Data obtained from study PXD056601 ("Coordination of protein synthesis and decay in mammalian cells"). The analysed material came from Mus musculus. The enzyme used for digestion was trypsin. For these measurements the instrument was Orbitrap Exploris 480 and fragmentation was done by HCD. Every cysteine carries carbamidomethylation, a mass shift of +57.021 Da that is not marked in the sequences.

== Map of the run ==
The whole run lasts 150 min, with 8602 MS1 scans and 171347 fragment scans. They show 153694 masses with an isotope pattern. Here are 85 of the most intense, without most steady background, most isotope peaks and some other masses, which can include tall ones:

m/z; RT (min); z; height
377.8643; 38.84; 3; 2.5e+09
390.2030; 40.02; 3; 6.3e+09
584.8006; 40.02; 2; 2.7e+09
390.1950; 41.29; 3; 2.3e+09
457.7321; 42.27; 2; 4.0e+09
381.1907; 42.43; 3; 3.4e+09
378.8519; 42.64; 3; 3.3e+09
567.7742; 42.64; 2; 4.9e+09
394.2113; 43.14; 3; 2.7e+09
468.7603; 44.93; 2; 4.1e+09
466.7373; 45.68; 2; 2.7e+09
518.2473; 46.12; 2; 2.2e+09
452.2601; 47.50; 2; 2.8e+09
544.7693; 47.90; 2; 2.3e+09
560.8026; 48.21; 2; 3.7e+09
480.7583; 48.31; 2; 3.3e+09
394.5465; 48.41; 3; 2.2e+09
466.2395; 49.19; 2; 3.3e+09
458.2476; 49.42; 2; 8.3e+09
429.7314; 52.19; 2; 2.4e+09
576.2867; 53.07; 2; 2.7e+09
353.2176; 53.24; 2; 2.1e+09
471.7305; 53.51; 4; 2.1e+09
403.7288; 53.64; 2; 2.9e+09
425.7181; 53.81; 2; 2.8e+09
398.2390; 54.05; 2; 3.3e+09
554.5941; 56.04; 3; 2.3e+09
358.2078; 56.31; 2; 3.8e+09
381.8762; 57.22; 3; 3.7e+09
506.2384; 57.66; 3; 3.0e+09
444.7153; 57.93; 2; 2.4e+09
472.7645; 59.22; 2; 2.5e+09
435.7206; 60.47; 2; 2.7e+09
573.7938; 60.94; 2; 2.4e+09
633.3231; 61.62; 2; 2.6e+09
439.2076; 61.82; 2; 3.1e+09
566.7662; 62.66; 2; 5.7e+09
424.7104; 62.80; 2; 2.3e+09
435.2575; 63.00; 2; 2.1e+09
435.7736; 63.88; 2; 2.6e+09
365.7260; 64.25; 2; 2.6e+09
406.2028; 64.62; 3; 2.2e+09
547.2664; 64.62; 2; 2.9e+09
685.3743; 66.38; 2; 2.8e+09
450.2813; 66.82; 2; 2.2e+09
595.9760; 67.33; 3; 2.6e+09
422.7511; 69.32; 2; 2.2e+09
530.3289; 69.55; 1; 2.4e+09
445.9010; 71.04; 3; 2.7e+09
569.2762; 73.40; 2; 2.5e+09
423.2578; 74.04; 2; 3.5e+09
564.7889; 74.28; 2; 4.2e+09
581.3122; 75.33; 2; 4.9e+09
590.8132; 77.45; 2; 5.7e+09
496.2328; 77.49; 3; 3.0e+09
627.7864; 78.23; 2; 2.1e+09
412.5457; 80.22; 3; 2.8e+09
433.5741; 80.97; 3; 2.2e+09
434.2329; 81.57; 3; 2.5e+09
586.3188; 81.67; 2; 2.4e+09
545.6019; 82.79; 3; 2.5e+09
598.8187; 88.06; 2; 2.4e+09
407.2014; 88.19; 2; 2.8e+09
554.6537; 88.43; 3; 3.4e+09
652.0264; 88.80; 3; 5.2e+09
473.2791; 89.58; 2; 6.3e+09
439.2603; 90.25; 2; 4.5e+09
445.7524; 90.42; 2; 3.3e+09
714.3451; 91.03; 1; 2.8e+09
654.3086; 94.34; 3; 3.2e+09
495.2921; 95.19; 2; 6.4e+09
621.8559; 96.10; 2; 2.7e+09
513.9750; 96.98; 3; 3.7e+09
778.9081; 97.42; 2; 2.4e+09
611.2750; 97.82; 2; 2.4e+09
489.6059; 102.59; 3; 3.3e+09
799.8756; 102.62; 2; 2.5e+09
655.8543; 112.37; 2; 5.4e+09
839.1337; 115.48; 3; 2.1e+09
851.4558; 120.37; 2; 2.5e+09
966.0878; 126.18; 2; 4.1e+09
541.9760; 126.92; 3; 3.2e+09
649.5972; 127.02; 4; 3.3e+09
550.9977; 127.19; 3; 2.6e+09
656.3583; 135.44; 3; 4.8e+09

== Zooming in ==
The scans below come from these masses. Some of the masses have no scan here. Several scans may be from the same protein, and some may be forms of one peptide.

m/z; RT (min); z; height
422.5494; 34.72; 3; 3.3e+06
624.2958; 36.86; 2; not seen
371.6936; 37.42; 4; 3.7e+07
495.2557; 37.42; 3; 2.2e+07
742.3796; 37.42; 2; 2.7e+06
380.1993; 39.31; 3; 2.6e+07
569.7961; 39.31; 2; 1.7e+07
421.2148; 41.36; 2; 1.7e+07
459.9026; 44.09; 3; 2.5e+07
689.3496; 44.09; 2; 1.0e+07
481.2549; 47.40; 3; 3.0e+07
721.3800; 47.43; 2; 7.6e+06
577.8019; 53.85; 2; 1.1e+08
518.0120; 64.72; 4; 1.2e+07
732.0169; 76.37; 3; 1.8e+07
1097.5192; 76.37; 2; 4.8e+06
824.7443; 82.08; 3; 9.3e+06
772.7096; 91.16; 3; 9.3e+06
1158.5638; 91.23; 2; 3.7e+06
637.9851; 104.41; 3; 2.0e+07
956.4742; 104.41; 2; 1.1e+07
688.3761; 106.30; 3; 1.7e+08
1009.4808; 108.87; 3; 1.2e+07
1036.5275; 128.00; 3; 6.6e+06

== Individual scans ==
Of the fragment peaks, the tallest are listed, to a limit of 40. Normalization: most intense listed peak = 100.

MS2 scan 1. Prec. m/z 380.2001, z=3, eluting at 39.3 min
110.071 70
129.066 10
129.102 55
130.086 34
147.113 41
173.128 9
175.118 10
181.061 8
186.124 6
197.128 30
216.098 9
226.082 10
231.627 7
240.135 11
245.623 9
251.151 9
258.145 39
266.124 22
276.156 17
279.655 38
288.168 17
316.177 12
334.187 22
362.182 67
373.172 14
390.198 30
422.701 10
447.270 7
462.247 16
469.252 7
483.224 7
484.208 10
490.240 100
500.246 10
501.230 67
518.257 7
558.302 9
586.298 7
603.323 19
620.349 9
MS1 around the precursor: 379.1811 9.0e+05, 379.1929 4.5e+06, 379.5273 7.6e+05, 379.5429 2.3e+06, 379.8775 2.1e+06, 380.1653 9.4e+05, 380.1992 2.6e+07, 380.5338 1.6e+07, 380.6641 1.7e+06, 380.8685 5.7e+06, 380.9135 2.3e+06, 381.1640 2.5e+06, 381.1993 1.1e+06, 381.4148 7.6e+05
Rank 1: ELHQLQNEK
Match confidence: very high
Protein: STE20-like serine/threonine-protein kinase (Slk, O54988)
Peaks accounted for:
* 490.240 = b4-H2O
* 110.071 = imm(H)
* 501.230 = y4-NH3
* 362.182 = b3-H2O
* 129.102 = y1-H2O
* 147.113 = y1
* 258.145 = y2-H2O
* 130.086 = y1-NH3
* 390.198 = y3
* 266.124 = HQ internal
* 603.323 = b5-H2O
* 276.156 = y2
* 373.172 = y3-NH3
* 316.177 = y5^2
* 500.246 = y4-H2O
* 251.151 = LH internal
* 245.623 = b4-H2O^2
* 518.257 = y4

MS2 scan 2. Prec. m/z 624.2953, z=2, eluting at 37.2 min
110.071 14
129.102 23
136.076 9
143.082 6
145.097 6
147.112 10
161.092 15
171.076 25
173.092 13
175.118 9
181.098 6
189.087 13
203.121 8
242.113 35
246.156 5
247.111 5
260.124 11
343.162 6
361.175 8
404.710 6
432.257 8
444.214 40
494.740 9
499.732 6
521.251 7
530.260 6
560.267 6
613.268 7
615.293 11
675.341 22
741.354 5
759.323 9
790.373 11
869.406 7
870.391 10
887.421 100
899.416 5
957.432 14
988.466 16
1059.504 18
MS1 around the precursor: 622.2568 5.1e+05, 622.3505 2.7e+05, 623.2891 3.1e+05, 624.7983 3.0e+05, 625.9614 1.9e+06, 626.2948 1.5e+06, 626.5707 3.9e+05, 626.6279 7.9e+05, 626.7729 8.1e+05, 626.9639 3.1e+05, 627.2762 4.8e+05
Rank 1: STATPDQDREK
Match confidence: very high
Protein: STE20-like serine/threonine-protein kinase (Slk, O54988)
Peaks accounted for:
* 887.421 = y7
* 444.214 = y7^2
* 242.113 = b3-H2O
* 171.076 = b2-H2O
* 129.102 = y1-H2O
* 675.341 = y5
* 1059.504 = y9
* 988.466 = y8
* 161.092 = a2
* 189.087 = b2
* 173.092 = TA internal
* 790.373 = y6
* 260.124 = b3
* 615.293 = prec-H2O^2
* 147.112 = y1
* 870.391 = y7-NH3
* 494.740 = y8^2
* 361.175 = b4
* 432.257 = y3
* 869.406 = y7-H2O
* 521.251 = y9-H2O^2
* 145.097 = TA-CO internal
* 343.162 = b4-H2O
* 530.260 = y9^2

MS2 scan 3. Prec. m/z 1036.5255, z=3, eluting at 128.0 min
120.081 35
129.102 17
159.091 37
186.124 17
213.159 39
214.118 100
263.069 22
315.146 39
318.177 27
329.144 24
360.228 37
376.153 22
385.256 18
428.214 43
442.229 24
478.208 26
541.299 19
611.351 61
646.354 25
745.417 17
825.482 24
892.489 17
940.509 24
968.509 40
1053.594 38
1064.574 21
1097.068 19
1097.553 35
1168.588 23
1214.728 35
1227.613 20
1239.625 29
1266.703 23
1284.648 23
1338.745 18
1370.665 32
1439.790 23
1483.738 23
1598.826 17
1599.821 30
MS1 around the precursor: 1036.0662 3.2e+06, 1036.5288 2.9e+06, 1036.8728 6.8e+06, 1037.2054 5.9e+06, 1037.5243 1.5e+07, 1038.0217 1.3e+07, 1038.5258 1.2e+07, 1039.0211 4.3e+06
Rank 1: VNVDIINFGEEEVNTEKLTAFVNTLNGK
Match confidence: high
Protein: 26S proteasome non-ATPase regulatory subunit 4 (Psmd4, O35226)
Peaks accounted for:
* 214.118 = b2
* 428.214 = b4
* 120.081 = imm(F)
* 318.177 = y3
* 646.354 = y6
* 329.144 = NVD internal
* 442.229 = NVDI internal
* 1064.574 = y10
* 1227.613 = y22^2
* 541.299 = b5
* 892.489 = y8
* 186.124 = a2
* 129.102 = y1-H2O
* 745.417 = y7
Another precursor seems to contribute: WQYLLMAAEPYETIAFK, 2+, precursor 1037.52. Ions: b2 315.146, b3 478.208, y8 968.509, y9 1097.553, y10 1168.588, y11 1239.625, y12 1370.665

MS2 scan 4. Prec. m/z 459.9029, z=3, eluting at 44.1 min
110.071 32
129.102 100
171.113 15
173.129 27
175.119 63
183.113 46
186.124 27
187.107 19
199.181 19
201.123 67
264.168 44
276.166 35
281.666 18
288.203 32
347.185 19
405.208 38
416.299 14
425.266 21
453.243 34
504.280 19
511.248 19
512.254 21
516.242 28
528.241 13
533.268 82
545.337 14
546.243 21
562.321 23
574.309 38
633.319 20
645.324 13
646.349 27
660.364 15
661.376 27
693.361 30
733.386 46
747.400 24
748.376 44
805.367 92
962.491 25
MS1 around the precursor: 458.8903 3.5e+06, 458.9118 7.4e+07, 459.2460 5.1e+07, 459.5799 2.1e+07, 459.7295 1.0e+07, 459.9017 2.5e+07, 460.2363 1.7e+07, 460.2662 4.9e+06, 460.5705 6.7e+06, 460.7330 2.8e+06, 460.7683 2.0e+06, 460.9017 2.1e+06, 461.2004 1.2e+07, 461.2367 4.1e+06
Rank 1: AKDSGSVSLQETR
Match confidence: very high
Protein: STE20-like serine/threonine-protein kinase (Slk, O54988)
Peaks accounted for:
* 533.268 = y4
* 175.119 = y1
* 733.386 = y6
* 183.113 = b2-NH3
* 405.208 = y3
* 276.166 = y2
* 516.242 = y4-NH3
* 646.349 = y5
* 546.243 = b6
* 645.324 = b7
* 528.241 = b6-H2O
Another precursor seems to contribute: EVGKDVSDEKLR, 3+, precursor 458.91. Ions: y2 288.203, y3 416.299, y4 545.337, y5 660.364, y6 747.400

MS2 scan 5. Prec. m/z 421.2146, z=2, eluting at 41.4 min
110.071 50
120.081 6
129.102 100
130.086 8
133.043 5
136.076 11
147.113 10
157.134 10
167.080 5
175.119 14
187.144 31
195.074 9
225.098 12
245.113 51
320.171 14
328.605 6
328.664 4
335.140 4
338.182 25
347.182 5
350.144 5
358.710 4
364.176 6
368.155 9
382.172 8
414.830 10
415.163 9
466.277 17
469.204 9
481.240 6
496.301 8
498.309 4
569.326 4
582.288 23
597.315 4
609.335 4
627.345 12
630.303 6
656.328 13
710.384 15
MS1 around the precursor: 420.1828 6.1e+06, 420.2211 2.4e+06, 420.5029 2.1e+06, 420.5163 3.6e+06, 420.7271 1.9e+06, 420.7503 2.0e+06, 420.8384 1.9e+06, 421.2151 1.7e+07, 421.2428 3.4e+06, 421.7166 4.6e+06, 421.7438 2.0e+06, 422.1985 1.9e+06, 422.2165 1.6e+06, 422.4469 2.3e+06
Rank 1: MKLSHPE
Match confidence: very high
Protein: Lysosomal dipeptide transporter MFSD1 (Mfsd1, Q9DC37)
Peaks accounted for:
* 245.113 = y2
* 110.071 = imm(H)
* 338.182 = LSH internal
* 582.288 = y5
* 466.277 = KLSH internal
* 710.384 = y6
* 320.171 = LSH-H2O internal
* 469.204 = y4
* 382.172 = y3
* 347.182 = y6-NH3^2
* 569.326 = a5
* 597.315 = b5

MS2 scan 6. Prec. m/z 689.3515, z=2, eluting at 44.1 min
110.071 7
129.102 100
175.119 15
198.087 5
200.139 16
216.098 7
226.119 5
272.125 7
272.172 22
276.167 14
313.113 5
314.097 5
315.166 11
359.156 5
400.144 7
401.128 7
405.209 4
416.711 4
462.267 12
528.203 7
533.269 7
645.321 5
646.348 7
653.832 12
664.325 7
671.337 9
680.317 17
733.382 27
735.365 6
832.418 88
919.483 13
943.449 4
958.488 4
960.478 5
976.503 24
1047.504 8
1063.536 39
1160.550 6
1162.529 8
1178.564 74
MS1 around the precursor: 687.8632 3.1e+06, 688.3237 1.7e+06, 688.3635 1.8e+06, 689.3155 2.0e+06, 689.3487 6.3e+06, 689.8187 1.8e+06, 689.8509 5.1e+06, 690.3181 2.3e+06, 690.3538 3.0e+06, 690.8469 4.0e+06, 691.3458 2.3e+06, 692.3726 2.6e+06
The same neutral mass as scan 4, in a different charge state and at about the same time. The peaks in common include that scan's b7, y1, y2, y3, y4, y5 and y6.
Rank 1: AKDSGSVSLQETR
Match confidence: very high
Protein: STE20-like serine/threonine-protein kinase (Slk, O54988)
Peaks accounted for:
* 1178.564 = y11
* 1063.536 = y10
* 733.382 = y6
* 976.503 = y9
* 200.139 = b2
* 175.119 = y1
* 276.167 = y2
* 919.483 = y8
* 653.832 = y12^2
* 315.166 = b3
* 533.269 = y4
* 646.348 = y5
* 1160.550 = y11-H2O
* 645.321 = b7
* 359.156 = QET internal
* 958.488 = y9-H2O
* 405.209 = y3

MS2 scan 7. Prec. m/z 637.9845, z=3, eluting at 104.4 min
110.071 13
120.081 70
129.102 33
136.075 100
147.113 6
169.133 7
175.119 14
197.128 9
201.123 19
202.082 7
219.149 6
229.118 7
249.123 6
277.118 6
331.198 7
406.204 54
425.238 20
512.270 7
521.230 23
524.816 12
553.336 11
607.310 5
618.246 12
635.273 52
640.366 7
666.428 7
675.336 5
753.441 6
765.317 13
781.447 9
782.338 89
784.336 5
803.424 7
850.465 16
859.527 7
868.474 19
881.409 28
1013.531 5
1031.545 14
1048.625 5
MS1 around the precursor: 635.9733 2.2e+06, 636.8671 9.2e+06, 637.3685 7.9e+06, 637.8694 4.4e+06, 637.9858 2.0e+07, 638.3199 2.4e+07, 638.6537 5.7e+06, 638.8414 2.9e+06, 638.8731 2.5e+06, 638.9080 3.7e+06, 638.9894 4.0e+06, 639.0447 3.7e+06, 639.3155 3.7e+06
Rank 1: DLKPVLDSYVFNDGSSR
Match confidence: very high
Protein: Tumor susceptibility gene 101 protein (Tsg101, Q61187)
Peaks accounted for:
* 136.075 = imm(Y)
* 782.338 = y7
* 120.081 = imm(F)
* 406.204 = y4
* 635.273 = y6
* 881.409 = y8
* 521.230 = y5
* 425.238 = PVLD internal
* 868.474 = b8
* 201.123 = a2
* 850.465 = b8-H2O
* 1031.545 = b9
* 175.119 = y1
* 765.317 = y7-NH3
* 618.246 = y6-NH3
* 553.336 = b5
* 781.447 = b7
* 197.128 = PV internal
* 169.133 = PV-CO internal
* 229.118 = b2
* 512.270 = PVLDS internal
* 675.336 = PVLDSY internal
* 1013.531 = b9-H2O

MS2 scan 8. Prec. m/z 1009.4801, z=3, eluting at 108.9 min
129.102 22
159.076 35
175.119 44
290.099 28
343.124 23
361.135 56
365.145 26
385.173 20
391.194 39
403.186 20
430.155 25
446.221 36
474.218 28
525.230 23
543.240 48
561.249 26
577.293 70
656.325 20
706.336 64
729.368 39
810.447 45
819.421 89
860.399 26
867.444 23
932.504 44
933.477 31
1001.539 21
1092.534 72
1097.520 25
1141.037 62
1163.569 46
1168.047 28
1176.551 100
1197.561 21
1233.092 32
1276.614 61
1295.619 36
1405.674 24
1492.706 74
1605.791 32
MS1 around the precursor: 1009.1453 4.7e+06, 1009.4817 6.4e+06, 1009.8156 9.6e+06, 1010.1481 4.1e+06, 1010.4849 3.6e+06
Rank 1: ASSDLSIASSEEDKLSQNACILESVSER as its M+1 isotope
Match confidence: very high
Protein: STE20-like serine/threonine-protein kinase (Slk, O54988)
Peaks accounted for:
* 1176.551 = y21^2
* 819.421 = y7
* 1492.706 = y13
* 1092.534 = y9
* 577.293 = y5
* 706.336 = y6
* 1141.037 = y20^2
* 1276.614 = y23^2
* 361.135 = b4
* 543.240 = b6-H2O
* 1163.569 = y10
* 932.504 = y8
* 175.119 = y1
* 391.194 = y3
* 446.221 = a5
* 159.076 = b2
* 1605.791 = y14
* 1233.092 = y22^2
* 474.218 = b5
* 1168.047 = y21-NH3^2
* 290.099 = SSD internal
* 561.249 = b6
* 1097.520 = y19^2
* 1405.674 = y12
* 343.124 = b4-H2O
* 867.444 = y15^2
* 656.325 = b7-H2O

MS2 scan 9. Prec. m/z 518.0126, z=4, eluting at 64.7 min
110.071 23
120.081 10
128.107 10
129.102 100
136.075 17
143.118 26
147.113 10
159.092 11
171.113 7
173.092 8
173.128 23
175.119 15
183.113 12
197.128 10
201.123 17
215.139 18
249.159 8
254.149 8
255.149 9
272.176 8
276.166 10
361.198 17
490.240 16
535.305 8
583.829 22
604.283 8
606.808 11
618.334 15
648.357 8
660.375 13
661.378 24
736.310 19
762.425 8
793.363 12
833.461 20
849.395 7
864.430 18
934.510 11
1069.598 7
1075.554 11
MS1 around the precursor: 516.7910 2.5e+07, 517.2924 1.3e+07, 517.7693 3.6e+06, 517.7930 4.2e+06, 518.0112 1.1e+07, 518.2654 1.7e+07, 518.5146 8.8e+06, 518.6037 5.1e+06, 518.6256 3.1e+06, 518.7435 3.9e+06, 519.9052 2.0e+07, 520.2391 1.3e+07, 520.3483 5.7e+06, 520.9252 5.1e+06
Rank 1: LKELDEEHSQELKEWR
Match confidence: high
Protein: STE20-like serine/threonine-protein kinase (Slk, O54988)
Peaks accounted for:
* 110.071 = imm(H)
* 361.198 = y2
* 490.240 = y3
* 618.334 = y4
* 175.119 = y1
* 793.363 = y12^2
* 606.808 = y9^2
* 159.092 = imm(W)
* 1075.554 = y8

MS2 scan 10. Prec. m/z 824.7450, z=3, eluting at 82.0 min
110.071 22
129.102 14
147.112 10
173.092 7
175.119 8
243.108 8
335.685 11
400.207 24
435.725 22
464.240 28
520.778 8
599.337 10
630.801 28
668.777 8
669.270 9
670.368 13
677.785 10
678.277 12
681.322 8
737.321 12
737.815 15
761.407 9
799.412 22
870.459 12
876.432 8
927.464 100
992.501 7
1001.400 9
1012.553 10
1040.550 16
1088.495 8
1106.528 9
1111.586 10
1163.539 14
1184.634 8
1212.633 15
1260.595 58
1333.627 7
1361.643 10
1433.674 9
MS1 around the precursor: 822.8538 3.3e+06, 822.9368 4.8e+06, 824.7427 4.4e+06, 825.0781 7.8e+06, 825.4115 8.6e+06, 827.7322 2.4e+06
Rank 1: RAAAASAAEAGIATPGTEDSDDALLK
Match confidence: very high
Protein: 26S proteasome non-ATPase regulatory subunit 4 (Psmd4, O35226)
Peaks accounted for:
* 927.464 = b11
* 1260.595 = y12
* 630.801 = y12^2
* 464.240 = b11^2
* 400.207 = b9^2
* 435.725 = b10^2
* 799.412 = b9
* 1040.550 = b12
* 1212.633 = b14
* 129.102 = y1-H2O
* 1163.539 = y11
* 670.368 = b8
* 335.685 = b8^2
* 1111.586 = b13
* 1012.553 = a12
* 147.112 = y1
* 1361.643 = y13
* 1106.528 = y10
* 761.407 = y7
* 681.322 = y13^2
* 1184.634 = a14
* 520.778 = b12^2
* 876.432 = y8
* 173.092 = AT internal

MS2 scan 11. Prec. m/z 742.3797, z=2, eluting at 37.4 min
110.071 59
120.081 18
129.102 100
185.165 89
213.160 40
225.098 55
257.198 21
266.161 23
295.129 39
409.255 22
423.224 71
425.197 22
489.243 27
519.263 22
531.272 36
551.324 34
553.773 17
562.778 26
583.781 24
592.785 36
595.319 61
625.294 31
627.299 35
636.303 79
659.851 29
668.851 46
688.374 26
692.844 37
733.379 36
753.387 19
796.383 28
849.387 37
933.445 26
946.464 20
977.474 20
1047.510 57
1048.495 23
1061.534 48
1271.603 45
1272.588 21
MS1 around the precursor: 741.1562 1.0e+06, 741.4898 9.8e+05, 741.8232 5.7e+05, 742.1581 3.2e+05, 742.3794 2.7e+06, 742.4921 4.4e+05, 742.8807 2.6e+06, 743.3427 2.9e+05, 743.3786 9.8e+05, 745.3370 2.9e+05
Rank 1: VLSHTEEHKKFE
Match confidence: very high
Protein: Very-long-chain (3R)-3-hydroxyacyl-CoA dehydratase 2 (Hacd2, Q9D3B1)
Peaks accounted for:
* 185.165 = a2
* 636.303 = y10^2
* 423.224 = y3
* 595.319 = b10^2
* 110.071 = imm(H)
* 1047.510 = y8
* 225.098 = SH internal
* 1061.534 = b9
* 668.851 = b11^2
* 1271.603 = y10
* 213.160 = b2
* 295.129 = y2
* 692.844 = y11^2
* 733.379 = prec-H2O^2
* 531.272 = b9^2
* 592.785 = y9^2
* 627.299 = y10-H2O^2
* 551.324 = y4
* 659.851 = b11-H2O^2
* 796.383 = b7
* 688.374 = y5
* 933.445 = b8
* 583.781 = y9-H2O^2
* 266.161 = HK internal
* 257.198 = KK internal
* 946.464 = y7
* 120.081 = imm(F)

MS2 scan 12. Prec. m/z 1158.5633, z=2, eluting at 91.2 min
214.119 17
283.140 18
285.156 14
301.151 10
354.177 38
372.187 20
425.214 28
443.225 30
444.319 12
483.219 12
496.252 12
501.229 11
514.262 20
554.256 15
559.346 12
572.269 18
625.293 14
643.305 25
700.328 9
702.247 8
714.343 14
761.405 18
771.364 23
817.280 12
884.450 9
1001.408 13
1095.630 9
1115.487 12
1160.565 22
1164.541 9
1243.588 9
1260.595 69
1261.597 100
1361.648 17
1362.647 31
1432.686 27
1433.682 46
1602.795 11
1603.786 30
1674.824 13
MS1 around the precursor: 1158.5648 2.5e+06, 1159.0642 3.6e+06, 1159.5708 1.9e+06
Compared with scan 10, this peptide measures about 156.10 Da lighter. The peaks in common include scan 10's y7, y12 and y13. Moved by the same mass: that scan's b8 to 514.262 (b7 here), b9 to 643.305 (b8 here), b11 to 771.364 (b10 here), b12 to 884.450 (b11 here).
Rank 1: AAAASAAEAGIATPGTEDSDDALLK
Match confidence: very high
Protein: 26S proteasome non-ATPase regulatory subunit 4 (Psmd4, O35226)
Peaks accounted for:
* 1261.597 = y12+i
* 1260.595 = y12
* 1433.682 = y14+i
* 354.177 = b5-H2O
* 443.225 = b6
* 425.214 = b6-H2O
* 1432.686 = y14
* 643.305 = b8
* 771.364 = b10
* 514.262 = b7
* 372.187 = b5
* 761.405 = y7
* 1361.648 = y13
* 214.119 = b3
* 625.293 = b8-H2O
* 285.156 = b4
* 714.343 = b9
* 444.319 = y4
* 559.346 = y5
* 496.252 = b7-H2O
* 1602.795 = y16
* 301.151 = AAAS internal
* 884.450 = b11

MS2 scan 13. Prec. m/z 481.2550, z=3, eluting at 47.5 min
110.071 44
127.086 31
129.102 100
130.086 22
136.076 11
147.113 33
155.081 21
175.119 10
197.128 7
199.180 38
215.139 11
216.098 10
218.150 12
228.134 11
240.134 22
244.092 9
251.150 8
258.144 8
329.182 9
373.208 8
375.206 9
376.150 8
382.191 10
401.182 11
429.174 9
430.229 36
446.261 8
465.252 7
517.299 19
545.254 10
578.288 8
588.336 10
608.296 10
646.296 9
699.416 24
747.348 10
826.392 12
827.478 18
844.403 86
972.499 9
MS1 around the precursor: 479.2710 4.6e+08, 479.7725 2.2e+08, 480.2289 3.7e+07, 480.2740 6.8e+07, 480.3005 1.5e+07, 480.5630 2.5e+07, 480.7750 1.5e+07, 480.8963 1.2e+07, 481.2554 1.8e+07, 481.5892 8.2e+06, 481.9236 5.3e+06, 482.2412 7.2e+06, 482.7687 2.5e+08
Rank 1: ILNEKPTTDGPEK
Match confidence: very high
Protein: STE20-like serine/threonine-protein kinase (Slk, O54988)
Peaks accounted for:
* 129.102 = y1-H2O
* 844.403 = y8
* 199.180 = a2
* 430.229 = y4
* 147.113 = y1
* 130.086 = y1-NH3
* 826.392 = y8-H2O
* 747.348 = y7
* 608.296 = y11^2
* 545.254 = y5
* 972.499 = y9
* 258.144 = y2-H2O
* 373.208 = y3

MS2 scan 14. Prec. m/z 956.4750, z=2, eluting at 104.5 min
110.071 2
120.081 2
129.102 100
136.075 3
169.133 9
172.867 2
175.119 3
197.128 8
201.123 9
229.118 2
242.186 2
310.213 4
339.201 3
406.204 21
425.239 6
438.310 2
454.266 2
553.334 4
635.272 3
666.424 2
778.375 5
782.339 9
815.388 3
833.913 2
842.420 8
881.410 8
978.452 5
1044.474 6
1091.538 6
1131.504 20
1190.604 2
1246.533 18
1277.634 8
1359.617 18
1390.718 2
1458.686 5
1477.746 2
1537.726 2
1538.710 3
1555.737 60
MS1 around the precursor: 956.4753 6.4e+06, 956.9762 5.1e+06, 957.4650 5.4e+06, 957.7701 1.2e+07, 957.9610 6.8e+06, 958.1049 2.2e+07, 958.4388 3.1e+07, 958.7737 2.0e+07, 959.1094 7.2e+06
The same neutral mass as scan 7, in a different charge state and at about the same time. Recurring here: that scan's b2, b5, y1, y4, y6, y7 and y8.
Rank 1: DLKPVLDSYVFNDGSSR
Match confidence: very high
Protein: Tumor susceptibility gene 101 protein (Tsg101, Q61187)
Peaks accounted for:
* 1555.737 = y14
* 406.204 = y4
* 1131.504 = y10
* 1359.617 = y12
* 1246.533 = y11
* 201.123 = a2
* 782.339 = y7
* 169.133 = PV-CO internal
* 842.420 = y15^2
* 197.128 = PV internal
* 881.410 = y8
* 1044.474 = y9
* 425.239 = PVLD internal
* 1458.686 = y13
* 778.375 = y14^2
* 553.334 = b5
* 310.213 = PVL internal
* 635.272 = y6
* 136.075 = imm(Y)
* 175.119 = y1
* 1538.710 = y14-NH3
* 339.201 = b3-H2O
* 454.266 = b4
* 242.186 = LK internal
* 120.081 = imm(F)
* 666.424 = b6
* 229.118 = b2
* 833.913 = y15-NH3^2
* 1537.726 = y14-H2O
* 438.310 = LKPV internal
Another precursor seems to contribute: EGSYSISVLYGEEEVPR, 2+, precursor 957.46. Ions: y7 815.388, y8 978.452, y9 1091.538, y10 1190.604, y11 1277.634, y12 1390.718, y13 1477.746

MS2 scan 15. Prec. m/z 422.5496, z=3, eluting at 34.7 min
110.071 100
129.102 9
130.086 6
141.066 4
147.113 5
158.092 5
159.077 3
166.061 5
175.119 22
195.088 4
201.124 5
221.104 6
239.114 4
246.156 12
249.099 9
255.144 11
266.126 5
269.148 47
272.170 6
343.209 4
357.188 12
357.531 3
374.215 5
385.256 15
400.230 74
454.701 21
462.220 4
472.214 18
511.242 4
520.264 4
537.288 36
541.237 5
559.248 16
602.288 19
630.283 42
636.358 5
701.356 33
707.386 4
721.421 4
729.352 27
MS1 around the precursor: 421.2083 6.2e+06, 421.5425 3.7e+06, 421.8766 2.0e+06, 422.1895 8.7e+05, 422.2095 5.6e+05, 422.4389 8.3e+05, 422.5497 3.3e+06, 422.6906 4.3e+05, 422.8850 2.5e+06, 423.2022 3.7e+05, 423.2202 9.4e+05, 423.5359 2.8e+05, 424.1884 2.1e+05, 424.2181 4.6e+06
Rank 1: READSAVHGAPR
Match confidence: very high
Protein: Lysosomal dipeptide transporter MFSD1 (Mfsd1, Q9DC37)
Peaks accounted for:
* 110.071 = imm(H)
* 400.230 = y4
* 269.148 = y5^2
* 630.283 = b6
* 537.288 = y5
* 701.356 = a7
* 729.352 = b7
* 175.119 = y1
* 602.288 = a6
* 472.214 = b4
* 559.248 = b5
* 357.188 = b3
* 255.144 = y2-NH3
* 272.170 = y2
* 541.237 = b5-H2O
* 636.358 = y6
* 266.126 = HGA internal
* 158.092 = y1-NH3
* 462.220 = b9^2
* 343.209 = y3
* 141.066 = SA-H2O internal
* 195.088 = HG internal
* 520.264 = y5-NH3
* 159.077 = SA internal

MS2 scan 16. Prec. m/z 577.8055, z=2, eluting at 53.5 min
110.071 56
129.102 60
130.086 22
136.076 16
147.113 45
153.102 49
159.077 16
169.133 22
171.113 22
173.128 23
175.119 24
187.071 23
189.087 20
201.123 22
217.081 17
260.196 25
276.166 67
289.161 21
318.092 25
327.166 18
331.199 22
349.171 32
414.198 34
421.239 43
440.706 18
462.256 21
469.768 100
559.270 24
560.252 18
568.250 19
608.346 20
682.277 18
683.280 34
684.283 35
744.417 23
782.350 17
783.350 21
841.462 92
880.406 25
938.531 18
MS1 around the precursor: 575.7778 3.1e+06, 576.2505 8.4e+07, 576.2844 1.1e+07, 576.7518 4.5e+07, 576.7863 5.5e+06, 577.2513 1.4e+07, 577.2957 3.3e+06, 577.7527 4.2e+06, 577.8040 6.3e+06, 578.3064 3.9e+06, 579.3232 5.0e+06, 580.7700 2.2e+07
Rank 1: SEPPTLAQPSK
Match confidence: very high
Protein: STE20-like serine/threonine-protein kinase (Slk, O54988)
Peaks accounted for:
* 469.768 = y9^2
* 841.462 = y8
* 129.102 = y1-H2O
* 147.113 = y1
* 421.239 = y8^2
* 744.417 = y7
* 331.199 = y3
* 130.086 = y1-NH3
* 189.087 = a2
* 938.531 = y9
* 217.081 = b2

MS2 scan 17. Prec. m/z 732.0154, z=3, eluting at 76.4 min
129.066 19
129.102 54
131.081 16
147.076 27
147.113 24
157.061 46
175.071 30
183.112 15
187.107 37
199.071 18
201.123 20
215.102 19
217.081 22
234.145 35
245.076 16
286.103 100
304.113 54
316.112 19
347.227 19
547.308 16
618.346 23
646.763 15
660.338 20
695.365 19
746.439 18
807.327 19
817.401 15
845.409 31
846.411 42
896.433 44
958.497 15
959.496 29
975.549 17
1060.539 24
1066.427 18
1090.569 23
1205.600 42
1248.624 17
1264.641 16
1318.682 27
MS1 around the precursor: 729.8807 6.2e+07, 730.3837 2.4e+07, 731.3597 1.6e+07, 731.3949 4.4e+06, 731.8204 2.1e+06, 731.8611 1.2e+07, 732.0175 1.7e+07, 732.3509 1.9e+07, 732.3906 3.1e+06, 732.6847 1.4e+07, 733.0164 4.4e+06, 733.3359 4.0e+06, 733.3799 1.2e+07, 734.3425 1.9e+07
Rank 1: SSEVGTDEALDDTQKAAELSK
Match confidence: very high
Protein: STE20-like serine/threonine-protein kinase (Slk, O54988)
Peaks accounted for:
* 286.103 = b3-H2O
* 129.102 = y1-H2O
* 304.113 = b3
* 157.061 = b2-H2O
* 896.433 = y17^2
* 1205.600 = y11
* 234.145 = y2
* 175.071 = b2
* 147.076 = a2
* 1318.682 = y12
* 147.113 = y1
* 1090.569 = y10
* 618.346 = y6
* 217.081 = SE internal
* 201.123 = LS internal
* 347.227 = y3
* 316.112 = DEA internal
* 695.365 = y13^2
* 746.439 = y7
* 199.071 = SE-H2O internal
* 975.549 = y9
* 547.308 = y5
* 245.076 = DE internal
* 183.112 = LS-H2O internal
* 817.401 = y15^2

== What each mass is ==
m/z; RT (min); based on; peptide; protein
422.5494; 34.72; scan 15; READSAVHGAPR; Mfsd1
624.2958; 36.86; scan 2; STATPDQDREK; Slk
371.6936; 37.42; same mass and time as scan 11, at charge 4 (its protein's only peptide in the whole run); VLSHTEEHKKFE; Hacd2 (rests on one peptide)
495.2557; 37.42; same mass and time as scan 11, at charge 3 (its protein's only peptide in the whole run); VLSHTEEHKKFE; Hacd2 (rests on one peptide)
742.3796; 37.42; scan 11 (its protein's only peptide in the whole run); VLSHTEEHKKFE; Hacd2 (rests on one peptide)
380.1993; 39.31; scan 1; ELHQLQNEK; Slk
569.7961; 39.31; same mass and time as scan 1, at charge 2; ELHQLQNEK; Slk
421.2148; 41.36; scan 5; MKLSHPE; Mfsd1
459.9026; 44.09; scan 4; AKDSGSVSLQETR; Slk
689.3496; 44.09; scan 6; AKDSGSVSLQETR; Slk
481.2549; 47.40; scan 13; ILNEKPTTDGPEK; Slk
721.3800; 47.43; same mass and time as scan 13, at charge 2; ILNEKPTTDGPEK; Slk
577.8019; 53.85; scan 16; SEPPTLAQPSK; Slk
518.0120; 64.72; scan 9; LKELDEEHSQELKEWR; Slk
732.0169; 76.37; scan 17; SSEVGTDEALDDTQKAAELSK; Slk
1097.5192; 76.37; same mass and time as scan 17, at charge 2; SSEVGTDEALDDTQKAAELSK; Slk
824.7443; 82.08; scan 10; RAAAASAAEAGIATPGTEDSDDALLK; Psmd4
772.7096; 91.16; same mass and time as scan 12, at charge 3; AAAASAAEAGIATPGTEDSDDALLK; Psmd4
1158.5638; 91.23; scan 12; AAAASAAEAGIATPGTEDSDDALLK; Psmd4
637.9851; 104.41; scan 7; DLKPVLDSYVFNDGSSR; Tsg101
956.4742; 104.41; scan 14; DLKPVLDSYVFNDGSSR; Tsg101
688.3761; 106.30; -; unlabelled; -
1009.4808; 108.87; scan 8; ASSDLSIASSEEDKLSQNACILESVSER as its M+1 isotope; Slk
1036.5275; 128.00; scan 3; VNVDIINFGEEEVNTEKLTAFVNTLNGK; Psmd4

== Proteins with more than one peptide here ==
- Scans 1, 2, 4, 6, 8, 9, 13, 16 and 17: 8 peptides of STE20-like serine/threonine-protein kinase (Slk, O54988). These scans cover residues 250-260, 339-366, 380-392, 542-562, 772-784, 1092-1102, 1142-1150 and 1162-1177 of its 1233 residues.
- Scans 3, 10 and 12: 3 peptides of 26S proteasome non-ATPase regulatory subunit 4 (Psmd4, O35226). These scans cover residues 136-163 and 237-262 of its 376 residues.
- Scans 5 and 15: 2 peptides of Lysosomal dipeptide transporter MFSD1 (Mfsd1, Q9DC37). These scans cover residues 16-27 and 458-464 of its 464 residues.